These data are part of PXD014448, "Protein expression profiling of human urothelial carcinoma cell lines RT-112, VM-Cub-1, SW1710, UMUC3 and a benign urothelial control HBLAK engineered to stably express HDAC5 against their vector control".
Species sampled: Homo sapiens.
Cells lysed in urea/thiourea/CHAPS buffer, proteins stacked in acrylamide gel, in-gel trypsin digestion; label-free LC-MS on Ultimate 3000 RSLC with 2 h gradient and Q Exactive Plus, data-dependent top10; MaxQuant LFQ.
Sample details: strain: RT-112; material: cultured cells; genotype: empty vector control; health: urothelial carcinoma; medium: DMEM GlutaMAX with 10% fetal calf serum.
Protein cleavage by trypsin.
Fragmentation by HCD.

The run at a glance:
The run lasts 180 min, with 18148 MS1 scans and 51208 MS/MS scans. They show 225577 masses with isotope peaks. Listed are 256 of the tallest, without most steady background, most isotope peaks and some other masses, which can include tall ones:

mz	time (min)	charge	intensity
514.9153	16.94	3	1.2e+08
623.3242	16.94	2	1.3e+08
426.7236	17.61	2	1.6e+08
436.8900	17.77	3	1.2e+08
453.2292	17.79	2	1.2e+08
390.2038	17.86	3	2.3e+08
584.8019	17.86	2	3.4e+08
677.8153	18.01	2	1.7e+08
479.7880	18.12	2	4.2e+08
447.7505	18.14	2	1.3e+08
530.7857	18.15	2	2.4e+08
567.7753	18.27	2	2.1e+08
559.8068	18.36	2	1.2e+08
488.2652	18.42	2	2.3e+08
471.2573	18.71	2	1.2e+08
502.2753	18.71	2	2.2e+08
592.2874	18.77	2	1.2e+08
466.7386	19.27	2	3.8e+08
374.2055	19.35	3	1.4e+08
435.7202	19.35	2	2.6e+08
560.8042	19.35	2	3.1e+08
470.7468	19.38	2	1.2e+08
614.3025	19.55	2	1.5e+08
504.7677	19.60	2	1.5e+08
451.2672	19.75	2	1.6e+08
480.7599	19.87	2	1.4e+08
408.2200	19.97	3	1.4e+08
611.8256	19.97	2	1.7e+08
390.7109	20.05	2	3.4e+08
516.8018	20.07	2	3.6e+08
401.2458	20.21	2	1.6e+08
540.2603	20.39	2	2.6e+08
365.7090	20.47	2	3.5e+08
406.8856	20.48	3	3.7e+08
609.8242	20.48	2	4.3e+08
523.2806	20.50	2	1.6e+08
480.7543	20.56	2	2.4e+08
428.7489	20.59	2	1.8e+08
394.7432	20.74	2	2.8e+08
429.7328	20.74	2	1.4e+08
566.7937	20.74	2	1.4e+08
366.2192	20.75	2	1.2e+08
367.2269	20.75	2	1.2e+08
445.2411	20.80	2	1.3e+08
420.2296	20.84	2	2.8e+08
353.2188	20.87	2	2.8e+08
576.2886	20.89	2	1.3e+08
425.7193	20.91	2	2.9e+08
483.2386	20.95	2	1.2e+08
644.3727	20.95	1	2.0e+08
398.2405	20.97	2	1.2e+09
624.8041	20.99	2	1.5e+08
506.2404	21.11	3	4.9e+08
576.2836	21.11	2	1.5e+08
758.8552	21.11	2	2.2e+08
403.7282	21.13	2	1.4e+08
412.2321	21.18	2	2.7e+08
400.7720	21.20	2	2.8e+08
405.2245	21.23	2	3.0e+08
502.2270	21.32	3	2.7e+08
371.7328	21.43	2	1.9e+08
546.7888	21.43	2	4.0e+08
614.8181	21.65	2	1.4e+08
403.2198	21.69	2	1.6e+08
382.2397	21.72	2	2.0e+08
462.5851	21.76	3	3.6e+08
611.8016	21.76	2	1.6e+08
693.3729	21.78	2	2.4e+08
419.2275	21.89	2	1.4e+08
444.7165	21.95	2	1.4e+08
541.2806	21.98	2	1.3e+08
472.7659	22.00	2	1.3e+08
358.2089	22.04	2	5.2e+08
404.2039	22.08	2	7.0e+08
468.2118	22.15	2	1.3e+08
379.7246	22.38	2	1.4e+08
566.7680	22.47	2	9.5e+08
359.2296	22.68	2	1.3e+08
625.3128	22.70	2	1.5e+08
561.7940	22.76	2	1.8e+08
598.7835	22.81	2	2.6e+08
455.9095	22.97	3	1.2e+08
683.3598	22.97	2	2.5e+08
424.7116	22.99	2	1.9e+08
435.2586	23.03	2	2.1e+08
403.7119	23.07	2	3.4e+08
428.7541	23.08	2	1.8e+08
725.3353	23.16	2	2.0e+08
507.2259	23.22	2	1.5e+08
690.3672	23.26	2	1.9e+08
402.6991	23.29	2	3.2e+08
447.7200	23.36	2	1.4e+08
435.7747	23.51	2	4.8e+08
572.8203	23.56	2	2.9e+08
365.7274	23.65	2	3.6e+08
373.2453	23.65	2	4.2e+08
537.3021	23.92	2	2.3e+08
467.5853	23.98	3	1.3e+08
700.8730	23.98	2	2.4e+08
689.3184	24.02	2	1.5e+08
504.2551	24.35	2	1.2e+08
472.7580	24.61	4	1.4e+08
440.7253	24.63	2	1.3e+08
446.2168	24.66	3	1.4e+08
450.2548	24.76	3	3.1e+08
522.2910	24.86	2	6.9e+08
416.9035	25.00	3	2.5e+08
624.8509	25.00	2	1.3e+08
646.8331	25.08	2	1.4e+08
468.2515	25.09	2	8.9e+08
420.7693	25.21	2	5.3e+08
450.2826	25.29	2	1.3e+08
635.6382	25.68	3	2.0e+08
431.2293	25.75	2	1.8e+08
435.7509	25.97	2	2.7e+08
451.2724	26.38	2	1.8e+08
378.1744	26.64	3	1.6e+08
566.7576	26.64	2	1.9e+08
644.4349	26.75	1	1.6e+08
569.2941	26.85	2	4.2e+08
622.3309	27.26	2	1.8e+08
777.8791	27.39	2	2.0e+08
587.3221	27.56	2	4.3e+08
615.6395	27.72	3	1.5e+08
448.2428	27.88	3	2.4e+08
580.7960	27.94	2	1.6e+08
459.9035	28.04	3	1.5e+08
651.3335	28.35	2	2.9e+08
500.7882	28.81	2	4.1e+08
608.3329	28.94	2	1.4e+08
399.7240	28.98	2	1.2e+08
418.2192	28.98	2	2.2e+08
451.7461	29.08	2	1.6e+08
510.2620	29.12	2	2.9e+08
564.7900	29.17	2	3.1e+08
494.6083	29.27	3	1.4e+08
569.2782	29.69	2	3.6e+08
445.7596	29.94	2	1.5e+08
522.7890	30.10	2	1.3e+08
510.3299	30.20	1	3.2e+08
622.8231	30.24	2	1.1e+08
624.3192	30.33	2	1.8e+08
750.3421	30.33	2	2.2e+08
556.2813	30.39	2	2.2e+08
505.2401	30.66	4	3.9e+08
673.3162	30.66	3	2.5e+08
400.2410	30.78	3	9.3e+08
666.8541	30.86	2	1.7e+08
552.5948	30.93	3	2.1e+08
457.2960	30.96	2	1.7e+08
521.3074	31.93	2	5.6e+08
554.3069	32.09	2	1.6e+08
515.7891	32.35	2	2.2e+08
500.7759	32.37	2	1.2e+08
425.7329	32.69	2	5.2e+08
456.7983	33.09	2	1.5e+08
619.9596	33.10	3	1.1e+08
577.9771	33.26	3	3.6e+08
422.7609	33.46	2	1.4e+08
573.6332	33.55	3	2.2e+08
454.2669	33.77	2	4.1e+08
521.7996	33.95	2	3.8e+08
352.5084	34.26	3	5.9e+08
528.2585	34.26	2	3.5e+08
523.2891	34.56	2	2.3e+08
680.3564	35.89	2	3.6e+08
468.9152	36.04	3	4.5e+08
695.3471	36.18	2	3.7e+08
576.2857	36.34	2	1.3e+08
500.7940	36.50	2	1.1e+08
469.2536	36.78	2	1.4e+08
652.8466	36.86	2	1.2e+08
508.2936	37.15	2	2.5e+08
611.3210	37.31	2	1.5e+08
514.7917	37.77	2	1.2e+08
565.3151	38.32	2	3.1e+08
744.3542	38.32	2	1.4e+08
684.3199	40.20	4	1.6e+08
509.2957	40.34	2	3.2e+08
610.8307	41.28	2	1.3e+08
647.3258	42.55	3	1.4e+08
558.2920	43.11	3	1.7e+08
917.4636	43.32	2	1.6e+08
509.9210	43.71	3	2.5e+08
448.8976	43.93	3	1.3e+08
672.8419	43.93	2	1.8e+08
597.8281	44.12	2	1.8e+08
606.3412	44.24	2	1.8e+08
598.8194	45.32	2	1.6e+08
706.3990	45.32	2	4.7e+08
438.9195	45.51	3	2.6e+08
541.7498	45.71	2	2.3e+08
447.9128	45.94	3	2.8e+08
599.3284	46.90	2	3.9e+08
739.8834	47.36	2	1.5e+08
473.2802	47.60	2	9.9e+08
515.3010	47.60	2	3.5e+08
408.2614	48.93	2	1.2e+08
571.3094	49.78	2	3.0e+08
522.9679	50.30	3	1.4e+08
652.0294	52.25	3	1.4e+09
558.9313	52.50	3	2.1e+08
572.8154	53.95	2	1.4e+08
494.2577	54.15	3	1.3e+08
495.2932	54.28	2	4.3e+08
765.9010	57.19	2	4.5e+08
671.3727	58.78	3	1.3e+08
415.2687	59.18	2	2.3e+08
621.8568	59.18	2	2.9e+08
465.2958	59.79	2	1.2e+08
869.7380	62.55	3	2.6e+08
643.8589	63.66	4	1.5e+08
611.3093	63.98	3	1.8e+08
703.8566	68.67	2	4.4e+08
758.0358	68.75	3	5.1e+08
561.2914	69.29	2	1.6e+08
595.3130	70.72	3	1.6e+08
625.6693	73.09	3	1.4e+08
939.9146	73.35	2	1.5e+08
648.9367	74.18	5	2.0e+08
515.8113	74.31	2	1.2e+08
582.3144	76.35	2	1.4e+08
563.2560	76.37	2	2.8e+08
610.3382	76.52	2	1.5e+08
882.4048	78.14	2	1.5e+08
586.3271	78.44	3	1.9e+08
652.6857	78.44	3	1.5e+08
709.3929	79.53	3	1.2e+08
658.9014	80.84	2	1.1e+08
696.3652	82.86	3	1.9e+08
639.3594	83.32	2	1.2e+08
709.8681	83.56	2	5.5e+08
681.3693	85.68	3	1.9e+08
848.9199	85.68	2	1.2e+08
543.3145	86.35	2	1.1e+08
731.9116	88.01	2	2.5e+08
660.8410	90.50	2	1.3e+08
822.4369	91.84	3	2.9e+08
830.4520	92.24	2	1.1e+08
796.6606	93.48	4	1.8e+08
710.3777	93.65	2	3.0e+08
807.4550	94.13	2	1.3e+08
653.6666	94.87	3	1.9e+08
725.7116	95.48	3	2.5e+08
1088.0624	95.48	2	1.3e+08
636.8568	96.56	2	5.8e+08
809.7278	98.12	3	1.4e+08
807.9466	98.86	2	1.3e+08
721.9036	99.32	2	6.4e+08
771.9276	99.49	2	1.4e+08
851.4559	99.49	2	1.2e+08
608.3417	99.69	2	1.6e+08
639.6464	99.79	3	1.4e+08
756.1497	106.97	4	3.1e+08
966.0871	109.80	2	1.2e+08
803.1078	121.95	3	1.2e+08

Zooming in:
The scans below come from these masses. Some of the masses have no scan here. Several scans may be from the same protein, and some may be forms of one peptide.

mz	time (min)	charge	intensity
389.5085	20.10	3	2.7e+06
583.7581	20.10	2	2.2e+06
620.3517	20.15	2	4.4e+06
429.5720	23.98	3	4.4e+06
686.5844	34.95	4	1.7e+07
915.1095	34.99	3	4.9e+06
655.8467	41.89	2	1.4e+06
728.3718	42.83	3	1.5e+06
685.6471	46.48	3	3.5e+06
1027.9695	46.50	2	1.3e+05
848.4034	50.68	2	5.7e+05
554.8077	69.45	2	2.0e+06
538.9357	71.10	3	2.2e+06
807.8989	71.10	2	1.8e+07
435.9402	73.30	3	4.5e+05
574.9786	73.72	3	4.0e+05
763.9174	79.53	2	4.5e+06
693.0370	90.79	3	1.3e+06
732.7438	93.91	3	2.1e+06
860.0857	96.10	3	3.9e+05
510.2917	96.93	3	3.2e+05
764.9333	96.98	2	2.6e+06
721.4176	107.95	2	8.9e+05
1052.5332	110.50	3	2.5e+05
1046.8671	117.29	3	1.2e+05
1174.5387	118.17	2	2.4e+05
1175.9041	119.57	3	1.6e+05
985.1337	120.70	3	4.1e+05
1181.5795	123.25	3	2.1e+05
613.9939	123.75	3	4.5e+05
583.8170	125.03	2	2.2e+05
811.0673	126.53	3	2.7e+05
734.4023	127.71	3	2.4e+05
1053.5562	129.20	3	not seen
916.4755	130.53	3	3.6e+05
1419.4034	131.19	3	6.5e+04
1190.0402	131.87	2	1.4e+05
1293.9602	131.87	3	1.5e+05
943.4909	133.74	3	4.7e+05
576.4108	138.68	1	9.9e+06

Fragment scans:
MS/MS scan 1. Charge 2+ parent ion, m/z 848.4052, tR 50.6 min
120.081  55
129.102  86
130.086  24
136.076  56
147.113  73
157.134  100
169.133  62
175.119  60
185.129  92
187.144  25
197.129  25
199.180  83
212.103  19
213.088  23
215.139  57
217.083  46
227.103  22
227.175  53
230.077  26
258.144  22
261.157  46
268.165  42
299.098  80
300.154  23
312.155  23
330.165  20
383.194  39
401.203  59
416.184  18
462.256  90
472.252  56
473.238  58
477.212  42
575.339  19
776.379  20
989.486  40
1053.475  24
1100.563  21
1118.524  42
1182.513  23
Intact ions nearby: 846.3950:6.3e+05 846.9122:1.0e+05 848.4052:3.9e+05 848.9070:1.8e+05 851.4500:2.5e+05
Assignment: ALDTLEDDM[+15.9949]TISVEK (confident)
Protein: Squalene synthase (FDFT1, P37268)
Interpreted peaks: 147.113 = y1 | 462.256 = y4 | 575.339 = y5 | 1053.475 = y9 | 1182.513 = y10 | 185.129 = b2 | 300.154 = b3 | 401.203 = b4 | 129.102 = y1-H2O | 130.086 = y1-NH3 | 258.144 = y2-H2O | 1118.524 = y10-CH4SO | 383.194 = b4-H2O | 157.134 = a2 | 312.155 = int LDT-H2O | 330.165 = int LDT

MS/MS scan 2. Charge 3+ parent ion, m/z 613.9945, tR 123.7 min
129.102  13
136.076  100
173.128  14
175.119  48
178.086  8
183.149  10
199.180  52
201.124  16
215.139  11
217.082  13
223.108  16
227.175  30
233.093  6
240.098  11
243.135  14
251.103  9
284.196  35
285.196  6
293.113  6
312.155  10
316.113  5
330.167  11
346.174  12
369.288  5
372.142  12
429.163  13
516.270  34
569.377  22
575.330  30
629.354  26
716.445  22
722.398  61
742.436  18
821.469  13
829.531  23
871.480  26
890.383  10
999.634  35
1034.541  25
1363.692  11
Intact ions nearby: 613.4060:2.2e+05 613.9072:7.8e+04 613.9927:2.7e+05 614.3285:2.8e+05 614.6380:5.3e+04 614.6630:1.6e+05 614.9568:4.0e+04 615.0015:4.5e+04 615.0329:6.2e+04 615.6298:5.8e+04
Assignment: YSILSELYELIGFHR (confident)
Protein: Trafficking protein particle complex subunit 9 (TRAPPC9, Q96Q05)
Interpreted peaks: 175.119 = y1 | 516.270 = y4 | 629.354 = y5 | 742.436 = y6 | 871.480 = y7 | 1034.541 = y8 | 1363.692 = y11 | 251.103 = b2 | 233.093 = b2-H2O | 346.174 = b3-H2O | 223.108 = a2 | 312.155 = int LSE-H2O | 330.167 = int LSE | 136.076 = immonium Y
Likely also present: LLGLLFPLLAR/2 at m/z 613.41, with 227.175 = b2 | 284.196 = b3 | 569.377 = y5 | 716.445 = y6 | 829.531 = y7 | 999.634 = y9

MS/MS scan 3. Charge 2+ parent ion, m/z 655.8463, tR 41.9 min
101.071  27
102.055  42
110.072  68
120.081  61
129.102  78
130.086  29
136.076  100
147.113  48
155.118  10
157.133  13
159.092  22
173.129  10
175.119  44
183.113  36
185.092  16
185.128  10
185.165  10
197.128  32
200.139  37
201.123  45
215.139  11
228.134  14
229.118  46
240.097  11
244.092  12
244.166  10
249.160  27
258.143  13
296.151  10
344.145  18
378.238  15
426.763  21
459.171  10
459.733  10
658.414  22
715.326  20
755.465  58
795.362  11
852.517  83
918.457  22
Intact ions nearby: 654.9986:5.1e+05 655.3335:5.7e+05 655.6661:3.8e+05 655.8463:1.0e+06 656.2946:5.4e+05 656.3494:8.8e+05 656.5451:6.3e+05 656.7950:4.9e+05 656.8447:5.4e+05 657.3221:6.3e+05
Assignment: LDDDPPPSTLLK (confident)
Protein: Small ribosomal subunit protein uS15m (MRPS15, P82914)
Interpreted peaks: 147.113 = y1 | 658.414 = y6 | 755.465 = y7 | 378.238 = y7^2 | 852.517 = y8 | 426.763 = y8^2 | 229.118 = b2 | 344.145 = b3 | 459.171 = b4 | 129.102 = y1-H2O | 130.086 = y1-NH3 | 201.123 = a2

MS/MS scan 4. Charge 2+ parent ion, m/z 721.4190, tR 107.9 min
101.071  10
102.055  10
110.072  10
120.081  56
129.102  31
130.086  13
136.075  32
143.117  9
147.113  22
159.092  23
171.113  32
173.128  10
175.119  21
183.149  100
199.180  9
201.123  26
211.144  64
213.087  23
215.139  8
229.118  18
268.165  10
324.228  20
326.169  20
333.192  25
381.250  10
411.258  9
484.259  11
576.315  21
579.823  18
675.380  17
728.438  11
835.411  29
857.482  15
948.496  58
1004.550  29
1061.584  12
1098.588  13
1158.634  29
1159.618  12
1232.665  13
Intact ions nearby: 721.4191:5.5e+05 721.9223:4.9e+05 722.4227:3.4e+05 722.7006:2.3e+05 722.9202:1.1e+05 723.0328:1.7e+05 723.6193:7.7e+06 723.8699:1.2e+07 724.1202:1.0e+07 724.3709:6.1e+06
Assignment: IGLPILC[+57.0215]VGSVWK (confident)
Protein: N-acetyl-D-glucosamine kinase (NAGK, Q9UJ70)
Interpreted peaks: 147.113 = y1 | 333.192 = y2 | 576.315 = y5 | 675.380 = y6 | 835.411 = y7 | 948.496 = y8 | 1061.584 = y9 | 1158.634 = y10 | 579.823 = y10^2 | 171.113 = b2 | 381.250 = b4 | 129.102 = y1-H2O | 130.086 = y1-NH3 | 143.117 = a2 | 268.165 = int GLP | 324.228 = int LPI | 484.259 = int PILC[+57.0215] | 159.092 = immonium W

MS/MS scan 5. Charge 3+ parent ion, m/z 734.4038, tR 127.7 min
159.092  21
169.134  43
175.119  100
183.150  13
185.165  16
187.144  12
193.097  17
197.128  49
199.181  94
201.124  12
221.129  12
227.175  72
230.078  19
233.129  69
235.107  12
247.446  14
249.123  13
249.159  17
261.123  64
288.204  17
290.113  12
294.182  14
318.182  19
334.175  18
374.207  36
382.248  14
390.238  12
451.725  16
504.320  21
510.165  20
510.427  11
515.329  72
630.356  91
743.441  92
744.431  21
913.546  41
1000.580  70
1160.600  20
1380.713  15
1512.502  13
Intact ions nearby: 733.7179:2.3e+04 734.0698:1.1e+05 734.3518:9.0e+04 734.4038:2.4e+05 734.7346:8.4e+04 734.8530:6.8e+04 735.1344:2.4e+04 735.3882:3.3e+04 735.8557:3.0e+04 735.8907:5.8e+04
Assignment: LLYIGFLGYC[+57.0215]SGLIDNLIR as its M+1 isotope (confident)
Protein: NADH dehydrogenase [ubiquinone] 1 subunit C2 (NDUFC2, O95298) (or a close relative)
Interpreted peaks: 175.119 = y1 | 288.204 = y2 | 515.329 = y4 | 630.356 = y5 | 743.441 = y6 | 913.546 = y8 | 1000.580 = y9 | 1160.600 = y10 | 227.175 = b2 | 390.238 = b3 | 199.181 = a2 | 230.078 = int DN | 318.182 = int IGF | 334.175 = int YIG

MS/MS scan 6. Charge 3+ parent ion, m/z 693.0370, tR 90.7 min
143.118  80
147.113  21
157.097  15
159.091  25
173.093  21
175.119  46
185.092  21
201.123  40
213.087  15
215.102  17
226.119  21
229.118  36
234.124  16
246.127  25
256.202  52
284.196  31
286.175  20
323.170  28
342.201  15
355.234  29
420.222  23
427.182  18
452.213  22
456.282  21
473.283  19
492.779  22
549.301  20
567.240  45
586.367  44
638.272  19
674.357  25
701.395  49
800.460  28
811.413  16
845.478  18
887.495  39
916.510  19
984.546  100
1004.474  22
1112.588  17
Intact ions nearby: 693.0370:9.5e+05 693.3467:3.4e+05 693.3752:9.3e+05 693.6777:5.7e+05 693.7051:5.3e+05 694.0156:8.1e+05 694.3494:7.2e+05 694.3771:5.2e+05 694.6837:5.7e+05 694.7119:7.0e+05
Assignment: [+57.0215]-ILATPPQEDAPSVDIANIR (likely)
Protein: Transketolase (TKT, P29401), if the peptide is right
Interpreted peaks: 175.119 = y1 | 473.283 = y4 | 586.367 = y5 | 701.395 = y6 | 800.460 = y7 | 887.495 = y8 | 984.546 = y9 | 492.779 = y9^2 | 811.413 = y15^2 | 284.196 = b2 | 355.234 = b3 | 456.282 = b4 | 143.118 = a1 | 256.202 = a2 | 157.097 = int PS-CO | 173.093 = int AT | 185.092 = int PS | 201.123 = int DI-CO | 215.102 = int VD | 226.119 = int PQ | 229.118 = int DI | 286.175 = int LAT | 323.170 = int PPQ | 452.213 = int PPQE | 567.240 = int PPQED

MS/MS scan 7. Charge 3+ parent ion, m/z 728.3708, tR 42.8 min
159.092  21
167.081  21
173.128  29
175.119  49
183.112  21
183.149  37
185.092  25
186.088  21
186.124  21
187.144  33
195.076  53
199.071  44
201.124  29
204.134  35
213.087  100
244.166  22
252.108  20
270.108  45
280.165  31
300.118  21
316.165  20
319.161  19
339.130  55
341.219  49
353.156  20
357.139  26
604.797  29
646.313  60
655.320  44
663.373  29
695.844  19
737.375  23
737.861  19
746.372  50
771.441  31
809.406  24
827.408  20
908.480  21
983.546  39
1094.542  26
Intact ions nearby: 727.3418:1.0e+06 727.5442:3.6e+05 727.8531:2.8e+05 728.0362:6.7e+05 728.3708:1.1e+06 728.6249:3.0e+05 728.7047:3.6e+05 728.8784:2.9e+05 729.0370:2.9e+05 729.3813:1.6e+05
Assignment: TNHIGHTGYLNTVTVSPDGSL (possible)
Protein: Small ribosomal subunit protein RACK1 (RACK1, P63244), if the peptide is right
Interpreted peaks: 353.156 = b3 | 1094.542 = b10 | 604.797 = b11^2 | 655.320 = b12^2 | 201.124 = y2-H2O | 199.071 = b2-NH3 | 646.313 = b12-H2O^2 | 695.844 = b13-H2O^2 | 746.372 = b14-H2O^2 | 270.108 = int PDG | 300.118 = int SPD | 357.139 = int SPDG

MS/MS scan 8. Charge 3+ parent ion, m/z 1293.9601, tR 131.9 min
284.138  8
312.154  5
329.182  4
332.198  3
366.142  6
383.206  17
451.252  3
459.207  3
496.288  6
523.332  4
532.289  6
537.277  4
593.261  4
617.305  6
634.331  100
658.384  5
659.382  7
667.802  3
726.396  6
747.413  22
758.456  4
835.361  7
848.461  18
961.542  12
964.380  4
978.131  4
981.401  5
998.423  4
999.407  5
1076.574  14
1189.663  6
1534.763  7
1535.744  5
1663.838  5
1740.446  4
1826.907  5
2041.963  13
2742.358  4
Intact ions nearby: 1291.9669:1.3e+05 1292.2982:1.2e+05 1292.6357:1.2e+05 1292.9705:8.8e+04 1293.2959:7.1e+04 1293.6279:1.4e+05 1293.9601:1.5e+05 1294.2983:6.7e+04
Assignment: SYNDLNQYPVFPWVITNYESEELDLTLPTNFR as its M+2 isotope (probable)
Protein: Lipopolysaccharide-responsive and beige-like anchor protein (LRBA, P50851)
Interpreted peaks: 537.277 = y4 | 634.331 = y5 | 747.413 = y6 | 848.461 = y7 | 961.542 = y8 | 1076.574 = y9 | 1189.663 = y10 | 1534.763 = y13 | 1663.838 = y14 | 1826.907 = y15 | 2041.963 = y17 | 593.261 = b5 | 835.361 = b7 | 998.423 = b8 | 617.305 = y5-NH3 | 981.401 = b8-NH3 | 284.138 = int PW | 329.182 = int ITN | 383.206 = int PWV | 459.207 = int SEEL | 726.396 = int PVFPWV

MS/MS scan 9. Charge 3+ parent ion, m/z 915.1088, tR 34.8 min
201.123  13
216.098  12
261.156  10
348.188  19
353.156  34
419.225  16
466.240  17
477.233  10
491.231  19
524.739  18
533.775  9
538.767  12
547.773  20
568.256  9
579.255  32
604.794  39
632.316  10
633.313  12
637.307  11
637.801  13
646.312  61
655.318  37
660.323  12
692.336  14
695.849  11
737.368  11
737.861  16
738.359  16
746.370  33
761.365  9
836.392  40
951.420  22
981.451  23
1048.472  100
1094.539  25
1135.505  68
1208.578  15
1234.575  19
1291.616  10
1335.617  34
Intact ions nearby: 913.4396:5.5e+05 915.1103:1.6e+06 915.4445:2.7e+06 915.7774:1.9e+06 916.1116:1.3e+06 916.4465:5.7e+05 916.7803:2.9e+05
Assignment: TNHIGHTGYLNTVTVSPDGSLC[+57.0215]ASGGK (confident)
Protein: Small ribosomal subunit protein RACK1 (RACK1, P63244)
Interpreted peaks: 261.156 = y3 | 348.188 = y4 | 419.225 = y5 | 579.255 = y6 | 692.336 = y7 | 836.392 = y9 | 951.420 = y10 | 1048.472 = y11 | 524.739 = y11^2 | 1135.505 = y12 | 568.256 = y12^2 | 1234.575 = y13 | 1335.617 = y14 | 216.098 = b2 | 353.156 = b3 | 466.240 = b4 | 660.323 = b6 | 761.365 = b7 | 981.451 = b9 | 491.231 = b9^2 | 1094.539 = b10 | 547.773 = b10^2 | 1208.578 = b11 | 604.794 = b11^2 | 655.318 = b12^2 | 538.767 = b10-H2O^2 | 1291.616 = b12-H2O | 646.312 = b12-H2O^2 | 695.849 = b13-H2O^2 | 746.370 = b14-H2O^2 | 201.123 = int TV

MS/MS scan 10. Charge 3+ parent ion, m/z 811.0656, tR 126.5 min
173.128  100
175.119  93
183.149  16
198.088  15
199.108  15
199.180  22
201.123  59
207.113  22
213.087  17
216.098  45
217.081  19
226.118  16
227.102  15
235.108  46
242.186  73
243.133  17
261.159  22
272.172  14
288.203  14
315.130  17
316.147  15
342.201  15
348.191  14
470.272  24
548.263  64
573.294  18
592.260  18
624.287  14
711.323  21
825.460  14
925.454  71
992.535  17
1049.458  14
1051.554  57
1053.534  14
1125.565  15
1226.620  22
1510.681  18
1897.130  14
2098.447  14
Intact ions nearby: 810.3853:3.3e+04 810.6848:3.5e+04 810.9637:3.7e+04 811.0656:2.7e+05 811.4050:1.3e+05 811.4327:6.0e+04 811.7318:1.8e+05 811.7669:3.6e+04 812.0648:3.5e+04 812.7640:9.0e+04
Assignment: TVDFSEIGEQVTSLITYGAMNR (probable)
Protein: Sterile alpha motif domain-containing protein 9 (SAMD9, Q5K651)
Interpreted peaks: 175.119 = y1 | 548.263 = y5 | 711.323 = y6 | 925.454 = y8 | 1125.565 = y10 | 1226.620 = y11 | 201.123 = b2 | 316.147 = b3 | 173.128 = a2 | 207.113 = int FS-CO | 217.081 = int SE | 235.108 = int FS | 243.133 = int EI | 315.130 = int GEQ

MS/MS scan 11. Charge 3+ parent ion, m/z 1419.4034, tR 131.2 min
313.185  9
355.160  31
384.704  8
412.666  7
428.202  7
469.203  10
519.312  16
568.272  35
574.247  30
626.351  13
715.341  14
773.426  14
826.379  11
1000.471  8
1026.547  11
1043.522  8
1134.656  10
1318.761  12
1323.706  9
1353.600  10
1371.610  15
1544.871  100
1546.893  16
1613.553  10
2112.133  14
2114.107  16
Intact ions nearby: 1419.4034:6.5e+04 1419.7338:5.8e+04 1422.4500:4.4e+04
Assignment: AQLESWWQDQVPSLSLQFPEQNVPEALQFQLVSTALK as its M+1 isotope (possible)
Protein: 2'-5'-oligoadenylate synthase 3 (OAS3, Q9Y6K5), if the peptide is right
Interpreted peaks: 519.312 = y5 | 1134.656 = y10 | 1318.761 = y12 | 1544.871 = y14 | 2112.133 = y19 | 313.185 = b3 | 715.341 = b6 | 1371.610 = b11 | 1353.600 = b11-H2O | 355.160 = int PEQ | 469.203 = int PEQN | 568.272 = int PEQNV | 626.351 = int PSLSLQ

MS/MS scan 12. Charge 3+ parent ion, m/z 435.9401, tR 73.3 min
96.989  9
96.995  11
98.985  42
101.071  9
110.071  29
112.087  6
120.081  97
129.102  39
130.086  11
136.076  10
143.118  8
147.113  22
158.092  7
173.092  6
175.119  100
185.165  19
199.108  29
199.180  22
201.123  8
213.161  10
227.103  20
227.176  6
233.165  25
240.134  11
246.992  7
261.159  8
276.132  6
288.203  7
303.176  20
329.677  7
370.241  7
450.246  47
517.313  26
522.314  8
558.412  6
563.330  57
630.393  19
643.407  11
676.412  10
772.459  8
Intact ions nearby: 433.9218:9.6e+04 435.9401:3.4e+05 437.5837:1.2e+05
Assignment: KQIFILLFQR (confident)
Protein: Exportin-2 (CSE1L, P55060)
Interpreted peaks: 175.119 = y1 | 303.176 = y2 | 450.246 = y3 | 563.330 = y4 | 676.412 = y5 | 370.241 = b3 | 517.313 = b4 | 630.393 = b5 | 158.092 = y1-NH3 | 240.134 = b2-NH3 | 120.081 = b2-H2O^2 | 199.180 = int IL-CO | 227.176 = int IL | 233.165 = int IF-CO | 261.159 = int IF | 276.132 = int FQ | 101.071 = immonium Q | 112.087 = immonium R-NH3

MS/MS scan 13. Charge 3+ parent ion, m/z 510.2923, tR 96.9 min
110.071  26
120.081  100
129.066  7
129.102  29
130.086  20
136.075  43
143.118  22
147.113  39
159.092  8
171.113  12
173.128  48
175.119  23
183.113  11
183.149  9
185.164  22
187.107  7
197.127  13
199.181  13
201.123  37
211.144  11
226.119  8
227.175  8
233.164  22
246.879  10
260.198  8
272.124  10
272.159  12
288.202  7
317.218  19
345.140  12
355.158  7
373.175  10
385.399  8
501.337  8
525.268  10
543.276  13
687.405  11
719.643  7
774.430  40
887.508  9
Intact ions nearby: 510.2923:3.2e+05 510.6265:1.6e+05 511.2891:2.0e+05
Assignment: DGVTVAVISGEALGIK (confident)
Protein: Pirin (PIR, O00625)
Interpreted peaks: 147.113 = y1 | 260.198 = y2 | 317.218 = y3 | 501.337 = y5 | 687.405 = y7 | 774.430 = y8 | 887.508 = y9 | 272.124 = b3 | 373.175 = b4 | 543.276 = b6 | 129.102 = y1-H2O | 130.086 = y1-NH3 | 355.158 = b4-H2O | 525.268 = b6-H2O | 272.159 = int TVA | 345.140 = int SGEA

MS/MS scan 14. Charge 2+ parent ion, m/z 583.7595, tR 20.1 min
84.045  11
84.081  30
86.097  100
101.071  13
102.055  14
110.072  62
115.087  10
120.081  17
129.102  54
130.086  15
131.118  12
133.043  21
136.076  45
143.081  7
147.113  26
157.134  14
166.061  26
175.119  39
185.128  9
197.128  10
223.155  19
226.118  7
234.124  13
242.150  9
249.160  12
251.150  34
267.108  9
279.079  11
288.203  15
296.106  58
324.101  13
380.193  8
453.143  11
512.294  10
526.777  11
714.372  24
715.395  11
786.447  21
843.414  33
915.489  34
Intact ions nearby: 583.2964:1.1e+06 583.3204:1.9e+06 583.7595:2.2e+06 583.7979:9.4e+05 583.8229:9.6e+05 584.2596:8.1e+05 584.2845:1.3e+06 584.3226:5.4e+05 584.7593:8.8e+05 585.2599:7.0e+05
Assignment: C[+57.0215]YEMASHLR (confident)
Protein: Profilin-1 (PFN1, P07737)
Interpreted peaks: 175.119 = y1 | 288.203 = y2 | 512.294 = y4 | 714.372 = y6 | 843.414 = y7 | 324.101 = b2 | 453.143 = b3 | 133.043 = a1 | 296.106 = a2 | 223.155 = int HL-CO | 251.150 = int HL | 84.045 = immonium E-H2O | 86.097 = immonium L/I | 102.055 = immonium E | 110.072 = immonium H | 136.076 = immonium Y

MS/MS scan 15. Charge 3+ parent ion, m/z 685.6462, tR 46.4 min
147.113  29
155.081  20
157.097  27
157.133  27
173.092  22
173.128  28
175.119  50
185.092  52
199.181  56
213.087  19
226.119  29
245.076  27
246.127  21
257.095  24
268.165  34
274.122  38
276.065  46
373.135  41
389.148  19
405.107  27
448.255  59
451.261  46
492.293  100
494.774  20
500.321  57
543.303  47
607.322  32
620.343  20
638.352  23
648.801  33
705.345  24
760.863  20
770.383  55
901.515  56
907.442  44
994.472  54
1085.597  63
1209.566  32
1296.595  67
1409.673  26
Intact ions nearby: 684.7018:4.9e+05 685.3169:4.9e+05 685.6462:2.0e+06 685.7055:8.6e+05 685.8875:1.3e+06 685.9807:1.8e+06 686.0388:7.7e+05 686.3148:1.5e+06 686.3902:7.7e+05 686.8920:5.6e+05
Assignment: LC[+57.0215]DEQLSSQSHYDFGLR (confident)
Protein: Cytoplasmic dynein 1 heavy chain 1 (DYNC1H1, Q14204)
Interpreted peaks: 175.119 = y1 | 492.293 = y4 | 607.322 = y5 | 770.383 = y6 | 907.442 = y7 | 994.472 = y8 | 1209.566 = y10 | 1296.595 = y11 | 648.801 = y11^2 | 1409.673 = y12 | 705.345 = y12^2 | 274.122 = b2 | 389.148 = b3 | 760.863 = y13-NH3^2 | 246.127 = a2 | 245.076 = int DE | 276.065 = int C[+57.0215]D | 373.135 = int DEQ | 405.107 = int C[+57.0215]DE

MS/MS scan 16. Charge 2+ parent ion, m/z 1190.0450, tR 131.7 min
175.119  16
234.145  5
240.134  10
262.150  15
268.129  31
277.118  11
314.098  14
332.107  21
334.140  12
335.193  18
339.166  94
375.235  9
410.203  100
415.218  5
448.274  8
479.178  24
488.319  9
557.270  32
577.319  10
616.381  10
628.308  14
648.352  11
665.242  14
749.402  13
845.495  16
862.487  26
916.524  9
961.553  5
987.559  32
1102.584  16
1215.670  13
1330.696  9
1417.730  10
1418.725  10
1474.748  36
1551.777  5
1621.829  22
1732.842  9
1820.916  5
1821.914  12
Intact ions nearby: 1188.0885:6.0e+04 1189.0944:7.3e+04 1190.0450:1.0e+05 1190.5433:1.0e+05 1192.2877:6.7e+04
Assignment: [+42.0106]-SSDFEGYEQDFAVLTAEITSK (confident)
Protein: Vesicle transport through interaction with t-SNAREs homolog 1A (VTI1A, Q96AJ9)
Interpreted peaks: 234.145 = y2 | 335.193 = y3 | 448.274 = y4 | 577.319 = y5 | 648.352 = y6 | 749.402 = y7 | 862.487 = y8 | 961.553 = y9 | 1551.777 = y14 | 332.107 = b3 | 479.178 = b4 | 665.242 = b6 | 314.098 = b3-H2O | 334.140 = int FEG | 415.218 = int LTAE

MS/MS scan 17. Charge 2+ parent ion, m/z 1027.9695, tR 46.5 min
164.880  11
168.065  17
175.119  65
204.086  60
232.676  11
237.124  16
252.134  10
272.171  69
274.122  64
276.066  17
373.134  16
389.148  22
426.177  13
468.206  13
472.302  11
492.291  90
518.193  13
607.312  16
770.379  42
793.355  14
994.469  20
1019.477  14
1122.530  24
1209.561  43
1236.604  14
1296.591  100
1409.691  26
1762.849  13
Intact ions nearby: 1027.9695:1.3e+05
Same neutral mass as scan 15, in a different charge state and at about the same time. Shared peaks include that scan's y1, y4, y5, y6, y8, y10, y11 and y12.
Assignment: LC[+57.0215]DEQLSSQSHYDFGLR (confident)
Protein: Cytoplasmic dynein 1 heavy chain 1 (DYNC1H1, Q14204)
Interpreted peaks: 175.119 = y1 | 492.291 = y4 | 607.312 = y5 | 770.379 = y6 | 994.469 = y8 | 1122.530 = y9 | 1209.561 = y10 | 1296.591 = y11 | 1409.691 = y12 | 274.122 = b2 | 389.148 = b3 | 518.193 = b4 | 276.066 = int C[+57.0215]D | 373.134 = int DEQ

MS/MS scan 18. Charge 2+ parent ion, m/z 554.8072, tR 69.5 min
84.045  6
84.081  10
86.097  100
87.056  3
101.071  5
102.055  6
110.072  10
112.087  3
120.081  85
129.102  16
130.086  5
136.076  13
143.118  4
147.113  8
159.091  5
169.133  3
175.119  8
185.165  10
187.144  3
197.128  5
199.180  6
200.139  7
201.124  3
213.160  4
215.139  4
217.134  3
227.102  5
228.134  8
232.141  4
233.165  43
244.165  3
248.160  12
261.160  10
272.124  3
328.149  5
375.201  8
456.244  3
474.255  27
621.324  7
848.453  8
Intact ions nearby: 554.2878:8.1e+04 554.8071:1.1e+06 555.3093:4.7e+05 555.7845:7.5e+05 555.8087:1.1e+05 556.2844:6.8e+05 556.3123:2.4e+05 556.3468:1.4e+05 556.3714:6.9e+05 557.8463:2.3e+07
Assignment: FINLFPETK (confident)
Protein: AP-2 complex subunit alpha-1 (AP2A1, O95782)
Interpreted peaks: 147.113 = y1 | 248.160 = y2 | 474.255 = y4 | 621.324 = y5 | 848.453 = y7 | 261.160 = b2 | 375.201 = b3 | 129.102 = y1-H2O | 130.086 = y1-NH3 | 456.244 = y4-H2O | 233.165 = a2 | 200.139 = int IN-CO | 227.102 = int PE | 228.134 = int IN | 328.149 = int PET | 84.045 = immonium E-H2O | 84.081 = immonium K-NH3 | 86.097 = immonium L/I | 87.056 = immonium N | 102.055 = immonium E | 120.081 = immonium F

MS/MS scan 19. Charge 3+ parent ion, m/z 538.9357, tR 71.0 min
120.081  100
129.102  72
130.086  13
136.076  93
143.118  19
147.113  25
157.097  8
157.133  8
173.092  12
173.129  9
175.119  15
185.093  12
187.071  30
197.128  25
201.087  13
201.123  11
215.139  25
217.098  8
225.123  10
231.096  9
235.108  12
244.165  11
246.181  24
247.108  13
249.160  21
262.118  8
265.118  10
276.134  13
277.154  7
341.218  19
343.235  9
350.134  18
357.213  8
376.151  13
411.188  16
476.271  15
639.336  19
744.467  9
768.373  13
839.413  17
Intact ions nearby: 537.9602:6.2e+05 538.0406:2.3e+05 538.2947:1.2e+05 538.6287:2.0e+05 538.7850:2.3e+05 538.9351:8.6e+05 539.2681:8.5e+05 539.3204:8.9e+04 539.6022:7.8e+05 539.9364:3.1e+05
Assignment: ELGEYALAEYTEVK (probable)
Protein: Retinaldehyde dehydrogenase 3 (ALDH1A3, P47895)
Interpreted peaks: 147.113 = y1 | 246.181 = y2 | 476.271 = y4 | 639.336 = y5 | 768.373 = y6 | 839.413 = y7 | 129.102 = y1-H2O | 130.086 = y1-NH3 | 357.213 = y3-H2O | 225.123 = b2-H2O | 411.188 = b4-H2O | 215.139 = a2 | 350.134 = int GEY | 136.076 = immonium Y

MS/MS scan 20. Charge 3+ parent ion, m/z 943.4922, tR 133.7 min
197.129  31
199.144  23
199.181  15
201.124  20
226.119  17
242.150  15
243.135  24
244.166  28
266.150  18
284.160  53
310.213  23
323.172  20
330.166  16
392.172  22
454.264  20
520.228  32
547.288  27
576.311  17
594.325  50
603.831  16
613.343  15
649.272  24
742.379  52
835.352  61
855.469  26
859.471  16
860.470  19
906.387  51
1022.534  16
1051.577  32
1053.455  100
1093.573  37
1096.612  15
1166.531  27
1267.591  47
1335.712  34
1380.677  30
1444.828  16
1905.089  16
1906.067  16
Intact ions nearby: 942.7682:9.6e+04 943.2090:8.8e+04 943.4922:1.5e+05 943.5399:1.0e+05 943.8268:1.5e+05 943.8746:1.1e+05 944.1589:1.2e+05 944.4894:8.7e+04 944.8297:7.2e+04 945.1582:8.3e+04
Assignment: GPAPASLPPAYALELLTIFAWEQGC[+57.0215]R (confident)
Protein: 2'-5'-oligoadenylate synthase 3 (OAS3, Q9Y6K5)
Interpreted peaks: 392.172 = y3 | 520.228 = y4 | 649.272 = y5 | 835.352 = y6 | 906.387 = y7 | 1053.455 = y8 | 1166.531 = y9 | 1267.591 = y10 | 1380.677 = y11 | 226.119 = b3 | 323.172 = b4 | 594.325 = b7 | 859.471 = b10 | 1022.534 = b11 | 1093.573 = b12 | 576.311 = b7-H2O | 201.124 = int SL | 243.135 = int LE | 266.150 = int PAP

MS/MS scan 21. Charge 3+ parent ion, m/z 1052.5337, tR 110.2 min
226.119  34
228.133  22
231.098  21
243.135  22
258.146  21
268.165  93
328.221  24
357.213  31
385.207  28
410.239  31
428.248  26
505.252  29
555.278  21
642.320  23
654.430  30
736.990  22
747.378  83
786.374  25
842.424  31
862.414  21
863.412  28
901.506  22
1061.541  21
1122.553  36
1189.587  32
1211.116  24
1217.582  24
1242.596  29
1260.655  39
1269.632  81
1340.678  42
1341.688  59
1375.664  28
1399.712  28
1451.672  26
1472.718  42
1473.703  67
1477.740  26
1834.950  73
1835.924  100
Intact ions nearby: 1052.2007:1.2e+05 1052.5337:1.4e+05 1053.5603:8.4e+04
Assignment: ATLAALETM[+15.9949]DTGKPFLHAFFIDLEGC[+57.0215]IR as its M+2 isotope (probable)
Protein: Retinaldehyde dehydrogenase 3 (ALDH1A3, P47895)
Interpreted peaks: 505.252 = y4 | 747.378 = y6 | 862.414 = y7 | 1122.553 = y9 | 1269.632 = y10 | 1340.678 = y11 | 1477.740 = y12 | 1834.950 = y15 | 1242.596 = y21^2 | 357.213 = b4 | 428.248 = b5 | 1260.655 = b23^2 | 268.165 = b3-H2O | 410.239 = b5-H2O | 231.098 = int ET | 243.135 = int LE | 385.207 = int AALE | 863.412 = y7+i | 1341.688 = y11+i

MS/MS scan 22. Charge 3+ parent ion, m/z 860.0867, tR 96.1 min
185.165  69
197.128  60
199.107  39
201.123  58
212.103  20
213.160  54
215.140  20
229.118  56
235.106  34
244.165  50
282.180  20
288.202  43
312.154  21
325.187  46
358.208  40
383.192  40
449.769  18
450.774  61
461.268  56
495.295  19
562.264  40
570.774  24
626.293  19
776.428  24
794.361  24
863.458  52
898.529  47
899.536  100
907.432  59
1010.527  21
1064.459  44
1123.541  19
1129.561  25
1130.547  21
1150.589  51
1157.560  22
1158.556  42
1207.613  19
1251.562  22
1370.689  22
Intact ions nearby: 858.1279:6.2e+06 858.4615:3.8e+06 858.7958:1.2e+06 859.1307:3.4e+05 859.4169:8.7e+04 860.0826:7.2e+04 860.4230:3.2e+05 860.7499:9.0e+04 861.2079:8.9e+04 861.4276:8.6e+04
Assignment: TPGTWNHITDQIGM[+15.9949]FSFTGLNPK (confident)
Protein: Aspartate aminotransferase, cytoplasmic (GOT1, P17174)
Interpreted peaks: 244.165 = y2 | 358.208 = y3 | 776.428 = y7 | 863.458 = y8 | 1010.527 = y9 | 1157.560 = y10 | 199.107 = b2 | 794.361 = b7 | 907.432 = b8 | 562.264 = b10^2 | 1251.562 = b11 | 626.293 = b11^2 | 570.774 = y10-NH3^2 | 1150.589 = y11-CH4SO | 325.187 = int LNP

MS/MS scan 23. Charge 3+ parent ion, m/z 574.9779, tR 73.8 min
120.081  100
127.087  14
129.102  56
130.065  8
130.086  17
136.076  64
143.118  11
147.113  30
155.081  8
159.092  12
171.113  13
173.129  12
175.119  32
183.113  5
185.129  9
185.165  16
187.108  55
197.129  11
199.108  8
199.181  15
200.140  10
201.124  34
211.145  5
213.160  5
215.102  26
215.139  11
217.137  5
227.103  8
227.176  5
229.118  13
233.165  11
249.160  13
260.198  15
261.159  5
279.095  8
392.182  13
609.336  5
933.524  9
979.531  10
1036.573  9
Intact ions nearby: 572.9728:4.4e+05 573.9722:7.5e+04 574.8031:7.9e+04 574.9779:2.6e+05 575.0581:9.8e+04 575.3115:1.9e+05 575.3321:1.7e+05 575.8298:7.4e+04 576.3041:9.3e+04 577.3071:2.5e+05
Assignment: DVIYDIASQAHLHLK (probable)
Protein: NADH dehydrogenase (ubiquinone) complex I, assembly factor 6 (NDUFAF6, Q330K2)
Interpreted peaks: 147.113 = y1 | 260.198 = y2 | 933.524 = y8 | 215.102 = b2 | 129.102 = y1-H2O | 130.086 = y1-NH3 | 187.108 = a2 | 392.182 = int IYD | 136.076 = immonium Y

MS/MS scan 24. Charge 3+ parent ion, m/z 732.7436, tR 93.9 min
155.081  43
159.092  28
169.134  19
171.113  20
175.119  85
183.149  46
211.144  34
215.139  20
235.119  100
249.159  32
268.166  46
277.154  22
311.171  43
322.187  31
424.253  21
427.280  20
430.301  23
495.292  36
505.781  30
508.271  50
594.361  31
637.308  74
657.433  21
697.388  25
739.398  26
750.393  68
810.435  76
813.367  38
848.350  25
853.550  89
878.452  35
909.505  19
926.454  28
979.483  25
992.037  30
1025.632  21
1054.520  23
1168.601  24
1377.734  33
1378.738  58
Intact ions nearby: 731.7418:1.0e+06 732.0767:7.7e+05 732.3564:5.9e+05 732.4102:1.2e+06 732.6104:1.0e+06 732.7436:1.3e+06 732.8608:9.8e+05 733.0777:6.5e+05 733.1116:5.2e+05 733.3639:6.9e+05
Assignment: unknown

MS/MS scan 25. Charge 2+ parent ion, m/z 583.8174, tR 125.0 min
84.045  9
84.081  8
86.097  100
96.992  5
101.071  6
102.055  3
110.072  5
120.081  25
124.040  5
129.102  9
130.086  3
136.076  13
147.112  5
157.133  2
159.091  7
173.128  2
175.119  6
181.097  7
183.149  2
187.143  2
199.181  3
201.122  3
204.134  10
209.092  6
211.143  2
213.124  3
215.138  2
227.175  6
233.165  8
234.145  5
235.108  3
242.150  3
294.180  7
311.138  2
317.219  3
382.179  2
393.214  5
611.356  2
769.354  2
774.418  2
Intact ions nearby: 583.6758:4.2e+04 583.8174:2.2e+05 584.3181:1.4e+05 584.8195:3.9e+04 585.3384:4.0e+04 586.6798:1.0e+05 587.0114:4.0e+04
Assignment: [-17.0265]-QPIAYFFLGK (confident)
Protein: Sterile alpha motif domain-containing protein 9 (SAMD9, Q5K651)
Interpreted peaks: 147.112 = y1 | 204.134 = y2 | 317.219 = y3 | 611.356 = y5 | 774.418 = y6 | 209.092 = b2 | 393.214 = b4 | 129.102 = y1-H2O | 130.086 = y1-NH3 | 84.045 = a1 | 181.097 = a2 | 294.180 = a3 | 183.149 = int PI-CO | 211.143 = int PI | 235.108 = int AY | 311.138 = int YF | 382.179 = int AYF | 84.081 = immonium K-NH3 | 86.097 = immonium L/I | 101.071 = immonium Q | 120.081 = immonium F | 136.076 = immonium Y

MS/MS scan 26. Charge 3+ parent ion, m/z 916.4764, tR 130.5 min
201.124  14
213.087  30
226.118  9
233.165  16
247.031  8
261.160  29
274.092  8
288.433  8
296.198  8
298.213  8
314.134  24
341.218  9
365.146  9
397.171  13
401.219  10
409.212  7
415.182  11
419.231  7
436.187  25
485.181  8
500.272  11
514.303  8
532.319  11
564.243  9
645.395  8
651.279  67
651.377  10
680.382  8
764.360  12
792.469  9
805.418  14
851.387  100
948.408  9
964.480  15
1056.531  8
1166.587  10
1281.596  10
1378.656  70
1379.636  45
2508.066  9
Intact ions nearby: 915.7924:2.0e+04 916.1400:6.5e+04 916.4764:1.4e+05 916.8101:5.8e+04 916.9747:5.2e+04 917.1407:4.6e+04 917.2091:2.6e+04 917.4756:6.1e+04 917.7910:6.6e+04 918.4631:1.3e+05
Assignment: LFSFLALLNSYVPDTTISLSQC[+57.0215]EK as its M+1 isotope (probable)
Protein: Sterile alpha motif domain-containing protein 9 (SAMD9, Q5K651)
Interpreted peaks: 436.187 = y3 | 564.243 = y4 | 651.279 = y5 | 764.360 = y6 | 851.387 = y7 | 964.480 = y8 | 1166.587 = y10 | 1281.596 = y11 | 1378.656 = y12 | 261.160 = b2 | 792.469 = b7 | 233.165 = a2 | 201.124 = int IS | 213.087 = int PD | 298.213 = int LAL | 314.134 = int PDT | 341.218 = int LLN | 365.146 = int NSY | 415.182 = int PDTT | 419.231 = int SFLA

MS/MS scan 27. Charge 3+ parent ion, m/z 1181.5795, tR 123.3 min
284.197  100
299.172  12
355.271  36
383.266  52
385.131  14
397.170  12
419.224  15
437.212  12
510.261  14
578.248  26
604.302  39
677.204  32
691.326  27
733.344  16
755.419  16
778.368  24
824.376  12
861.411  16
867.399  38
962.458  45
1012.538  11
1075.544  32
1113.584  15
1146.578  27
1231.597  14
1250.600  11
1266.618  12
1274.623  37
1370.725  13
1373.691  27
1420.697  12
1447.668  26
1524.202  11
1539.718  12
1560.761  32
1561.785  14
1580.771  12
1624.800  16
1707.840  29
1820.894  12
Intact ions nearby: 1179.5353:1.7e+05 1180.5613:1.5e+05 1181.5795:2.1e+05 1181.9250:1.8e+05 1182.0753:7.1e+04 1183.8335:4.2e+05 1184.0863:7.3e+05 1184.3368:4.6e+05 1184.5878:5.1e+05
Assignment: GLLVIWN[+0.9840]QASQC[+57.0215]VDHIFLGNQQLESLC[+57.0215]WGR (possible) or GLLVIWNQASQ[+0.9840]C[+57.0215]VDHIFLGNQQLESLC[+57.0215]WGR (unlikely) or GLLVIWNQ[+0.9840]ASQC[+57.0215]VDHIFLGNQQLESLC[+57.0215]WGR (unlikely)
Protein: Lethal(2) giant larvae protein homolog 1 (LLGL1, Q15334)
Interpreted peaks for the first candidate: 578.248 = y4 | 691.326 = y5 | 778.368 = y6 | 1447.668 = y12 | 1560.761 = y13 | 1707.840 = y14 | 1820.894 = y15 | 1524.202 = y25^2 | 1580.771 = y26^2 | 284.197 = b3 | 383.266 = b4 | 355.271 = a4

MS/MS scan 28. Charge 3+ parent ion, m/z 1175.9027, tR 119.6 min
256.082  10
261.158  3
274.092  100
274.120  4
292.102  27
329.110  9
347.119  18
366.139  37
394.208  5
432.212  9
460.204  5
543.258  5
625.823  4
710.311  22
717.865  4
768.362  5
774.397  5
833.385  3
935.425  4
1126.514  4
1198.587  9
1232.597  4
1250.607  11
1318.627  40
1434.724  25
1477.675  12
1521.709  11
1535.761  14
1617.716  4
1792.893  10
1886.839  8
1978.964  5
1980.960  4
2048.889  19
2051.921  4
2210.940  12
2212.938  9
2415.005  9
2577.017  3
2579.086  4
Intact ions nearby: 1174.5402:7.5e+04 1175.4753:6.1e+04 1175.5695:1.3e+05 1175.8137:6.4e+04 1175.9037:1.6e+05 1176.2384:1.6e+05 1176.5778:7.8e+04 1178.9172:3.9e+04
Assignment: SGSDIQDYFLTGYVWSAVTPSPEHLGDEVNLK as its M+1 isotope (probable)
Protein: Phosphatidylinositol 4-phosphate 3-kinase C2 domain-containing subunit beta (PIK3C2B, O00750)
Interpreted peaks: 774.397 = y7 | 625.823 = y11^2 | 1434.724 = y13 | 717.865 = y13^2 | 1535.761 = y14 | 1792.893 = y17 | 1978.964 = y18 | 347.119 = b4 | 460.204 = b5 | 1126.514 = b10 | 329.110 = b4-H2O

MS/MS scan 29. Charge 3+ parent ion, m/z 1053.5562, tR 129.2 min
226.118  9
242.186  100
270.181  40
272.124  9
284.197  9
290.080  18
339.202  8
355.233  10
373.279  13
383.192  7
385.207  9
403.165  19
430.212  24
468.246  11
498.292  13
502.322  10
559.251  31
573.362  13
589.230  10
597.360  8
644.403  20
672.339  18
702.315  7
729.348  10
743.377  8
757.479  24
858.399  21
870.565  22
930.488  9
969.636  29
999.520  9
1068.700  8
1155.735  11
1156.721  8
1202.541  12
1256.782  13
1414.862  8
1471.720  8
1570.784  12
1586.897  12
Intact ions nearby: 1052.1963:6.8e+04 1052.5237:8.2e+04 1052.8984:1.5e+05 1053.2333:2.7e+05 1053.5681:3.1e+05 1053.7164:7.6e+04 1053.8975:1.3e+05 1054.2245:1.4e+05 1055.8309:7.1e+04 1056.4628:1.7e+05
Assignment: ALVAVTVTDPAPVADYLTSQFYALNYSLR (possible)
Protein: Telomere length regulation protein TEL2 homolog (TELO2, Q9Y4R8), if the peptide is right
Interpreted peaks: 999.520 = y8 | 284.197 = b3 | 355.233 = b4 | 672.339 = y11-H2O^2

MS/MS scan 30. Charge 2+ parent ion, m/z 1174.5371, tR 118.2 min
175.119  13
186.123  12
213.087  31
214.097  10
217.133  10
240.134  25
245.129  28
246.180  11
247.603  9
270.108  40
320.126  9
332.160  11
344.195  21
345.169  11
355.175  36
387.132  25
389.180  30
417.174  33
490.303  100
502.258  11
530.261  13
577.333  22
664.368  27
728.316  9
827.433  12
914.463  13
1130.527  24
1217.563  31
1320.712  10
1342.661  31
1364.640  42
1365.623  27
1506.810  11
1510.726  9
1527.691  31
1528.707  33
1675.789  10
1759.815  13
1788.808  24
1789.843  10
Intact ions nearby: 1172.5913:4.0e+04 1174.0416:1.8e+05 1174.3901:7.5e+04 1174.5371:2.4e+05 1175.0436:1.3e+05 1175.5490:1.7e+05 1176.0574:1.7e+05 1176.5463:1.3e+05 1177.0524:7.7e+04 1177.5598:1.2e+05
Assignment: VSWWNFYFSSESYSSPFVK as its M+1 isotope (confident)
Protein: Sterile alpha motif domain-containing protein 9 (SAMD9, Q5K651)
Interpreted peaks: 246.180 = y2 | 490.303 = y4 | 577.333 = y5 | 664.368 = y6 | 827.433 = y7 | 914.463 = y8 | 1364.640 = y12 | 1527.691 = y13 | 1788.808 = y15 | 1130.527 = b8 | 1217.563 = b9 | 355.175 = b3-H2O | 217.133 = int PF-CO | 245.129 = int PF | 332.160 = int SPF | 344.195 = int PFV | 1528.707 = y13+i

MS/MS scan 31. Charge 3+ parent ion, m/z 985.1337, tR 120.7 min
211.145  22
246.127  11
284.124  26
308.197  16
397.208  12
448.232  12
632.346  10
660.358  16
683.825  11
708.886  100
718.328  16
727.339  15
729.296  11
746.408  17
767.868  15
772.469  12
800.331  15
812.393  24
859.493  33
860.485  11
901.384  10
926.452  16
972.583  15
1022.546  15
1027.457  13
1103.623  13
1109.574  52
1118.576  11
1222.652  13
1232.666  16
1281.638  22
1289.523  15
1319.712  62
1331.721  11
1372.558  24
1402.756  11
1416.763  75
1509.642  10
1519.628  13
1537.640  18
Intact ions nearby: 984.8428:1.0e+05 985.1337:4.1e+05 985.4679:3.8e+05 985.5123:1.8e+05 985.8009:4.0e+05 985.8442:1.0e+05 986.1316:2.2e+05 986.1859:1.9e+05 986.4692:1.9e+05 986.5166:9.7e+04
Assignment: DSNQFHATC[+57.0215]LDTFPPISYLNAISWR (confident)
Protein: Diphosphomevalonate decarboxylase (MVD, P53602)
Interpreted peaks: 448.232 = y3 | 632.346 = y5 | 1022.546 = y8 | 1109.574 = y9 | 1222.652 = y10 | 1319.712 = y11 | 660.358 = y11^2 | 1416.763 = y12 | 708.886 = y12^2 | 729.296 = b6 | 800.331 = b7 | 901.384 = b8 | 1289.523 = b11 | 1537.640 = b13 | 1372.558 = b12-H2O | 1519.628 = b13-H2O | 1509.642 = a13 | 211.145 = int PI | 308.197 = int PPI

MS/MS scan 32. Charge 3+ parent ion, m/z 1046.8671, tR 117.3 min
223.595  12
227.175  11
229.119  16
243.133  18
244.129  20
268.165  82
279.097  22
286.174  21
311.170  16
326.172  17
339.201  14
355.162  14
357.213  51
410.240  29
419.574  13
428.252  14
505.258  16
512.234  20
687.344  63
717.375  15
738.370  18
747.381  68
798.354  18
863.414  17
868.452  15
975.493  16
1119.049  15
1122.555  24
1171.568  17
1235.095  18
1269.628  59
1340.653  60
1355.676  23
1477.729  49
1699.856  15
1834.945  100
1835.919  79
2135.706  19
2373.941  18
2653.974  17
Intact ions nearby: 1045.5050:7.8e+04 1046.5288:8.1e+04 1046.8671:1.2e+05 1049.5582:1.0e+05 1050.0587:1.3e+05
Assignment: ATLAALETMDTGKPFLHAFFIDLEGC[+57.0215]IR as its M+1 isotope (probable)
Protein: Retinaldehyde dehydrogenase 3 (ALDH1A3, P47895)
Interpreted peaks: 505.258 = y4 | 747.381 = y6 | 975.493 = y8 | 1122.555 = y9 | 1269.628 = y10 | 1340.653 = y11 | 1477.729 = y12 | 1834.945 = y15 | 1355.676 = y23^2 | 286.174 = b3 | 357.213 = b4 | 428.252 = b5 | 268.165 = b3-H2O | 339.201 = b4-H2O | 410.240 = b5-H2O | 229.119 = int ID | 243.133 = int LE

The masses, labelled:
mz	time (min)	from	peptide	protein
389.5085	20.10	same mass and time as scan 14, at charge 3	C[+57.0215]YEMASHLR	PFN1
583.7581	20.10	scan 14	C[+57.0215]YEMASHLR	PFN1
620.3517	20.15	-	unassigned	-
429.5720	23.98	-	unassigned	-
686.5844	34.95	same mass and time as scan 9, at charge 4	TNHIGHTGYLNTVTVSPDGSLC[+57.0215]ASGGK	RACK1
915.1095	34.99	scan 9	TNHIGHTGYLNTVTVSPDGSLC[+57.0215]ASGGK	RACK1
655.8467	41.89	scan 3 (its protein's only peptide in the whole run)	LDDDPPPSTLLK	MRPS15 (rests on one peptide)
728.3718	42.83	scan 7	TNHIGHTGYLNTVTVSPDGSL (uncertain)	RACK1, if the peptide is right
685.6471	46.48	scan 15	LC[+57.0215]DEQLSSQSHYDFGLR	DYNC1H1
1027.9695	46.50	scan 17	LC[+57.0215]DEQLSSQSHYDFGLR	DYNC1H1
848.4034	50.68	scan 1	ALDTLEDDM[+15.9949]TISVEK	FDFT1
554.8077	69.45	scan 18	FINLFPETK	AP2A1
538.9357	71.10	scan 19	ELGEYALAEYTEVK	ALDH1A3
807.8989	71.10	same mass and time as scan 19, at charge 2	ELGEYALAEYTEVK	ALDH1A3
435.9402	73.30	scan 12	KQIFILLFQR	CSE1L
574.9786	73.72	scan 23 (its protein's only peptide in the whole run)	DVIYDIASQAHLHLK	NDUFAF6 (rests on one peptide)
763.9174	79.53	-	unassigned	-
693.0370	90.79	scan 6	[+57.0215]-ILATPPQEDAPSVDIANIR (uncertain)	TKT, if the peptide is right
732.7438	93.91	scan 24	unassigned	-
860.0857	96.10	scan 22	TPGTWNHITDQIGM[+15.9949]FSFTGLNPK	GOT1
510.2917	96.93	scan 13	DGVTVAVISGEALGIK	PIR
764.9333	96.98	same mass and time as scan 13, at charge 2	DGVTVAVISGEALGIK	PIR
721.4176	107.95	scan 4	IGLPILC[+57.0215]VGSVWK	NAGK
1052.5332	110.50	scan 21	ATLAALETM[+15.9949]DTGKPFLHAFFIDLEGC[+57.0215]IR as its M+2 isotope	ALDH1A3
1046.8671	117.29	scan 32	ATLAALETMDTGKPFLHAFFIDLEGC[+57.0215]IR as its M+1 isotope	ALDH1A3
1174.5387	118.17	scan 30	VSWWNFYFSSESYSSPFVK as its M+1 isotope	SAMD9
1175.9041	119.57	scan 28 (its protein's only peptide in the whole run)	SGSDIQDYFLTGYVWSAVTPSPEHLGDEVNLK as its M+1 isotope	PIK3C2B (rests on one peptide)
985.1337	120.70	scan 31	DSNQFHATC[+57.0215]LDTFPPISYLNAISWR	MVD
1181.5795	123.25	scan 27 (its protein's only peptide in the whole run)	GLLVIWN[+0.9840]QASQC[+57.0215]VDHIFLGNQQLESLC[+57.0215]WGR (uncertain)	LLGL1 (rests on one peptide)
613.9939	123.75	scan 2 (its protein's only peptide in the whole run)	YSILSELYELIGFHR	TRAPPC9 (rests on one peptide)
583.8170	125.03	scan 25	[-17.0265]-QPIAYFFLGK	SAMD9
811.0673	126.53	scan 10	TVDFSEIGEQVTSLITYGAMNR	SAMD9
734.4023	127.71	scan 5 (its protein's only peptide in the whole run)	LLYIGFLGYC[+57.0215]SGLIDNLIR as its M+1 isotope	NDUFC2 (or a close relative) (rests on one peptide)
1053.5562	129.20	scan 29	ALVAVTVTDPAPVADYLTSQFYALNYSLR (uncertain)	TELO2, if the peptide is right
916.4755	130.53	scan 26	LFSFLALLNSYVPDTTISLSQC[+57.0215]EK as its M+1 isotope	SAMD9
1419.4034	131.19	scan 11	AQLESWWQDQVPSLSLQFPEQNVPEALQFQLVSTALK as its M+1 isotope (uncertain)	OAS3, if the peptide is right
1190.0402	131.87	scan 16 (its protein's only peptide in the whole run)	[+42.0106]-SSDFEGYEQDFAVLTAEITSK	VTI1A (rests on one peptide)
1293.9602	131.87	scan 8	SYNDLNQYPVFPWVITNYESEELDLTLPTNFR as its M+2 isotope	LRBA
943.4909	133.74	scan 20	GPAPASLPPAYALELLTIFAWEQGC[+57.0215]R	OAS3
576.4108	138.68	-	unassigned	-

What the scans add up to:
- Scans 10, 25, 26 and 30: 4 peptides of Sterile alpha motif domain-containing protein 9 (SAMD9, Q5K651). These scans cover residues 689-707, 767-788, 917-940 and 1476-1485 of its 1589 residues.
- Scans 19, 21 and 32: 2 peptides of Retinaldehyde dehydrogenase 3 (ALDH1A3, P47895). These scans cover residues 112-139 and 488-501 of its 512 residues.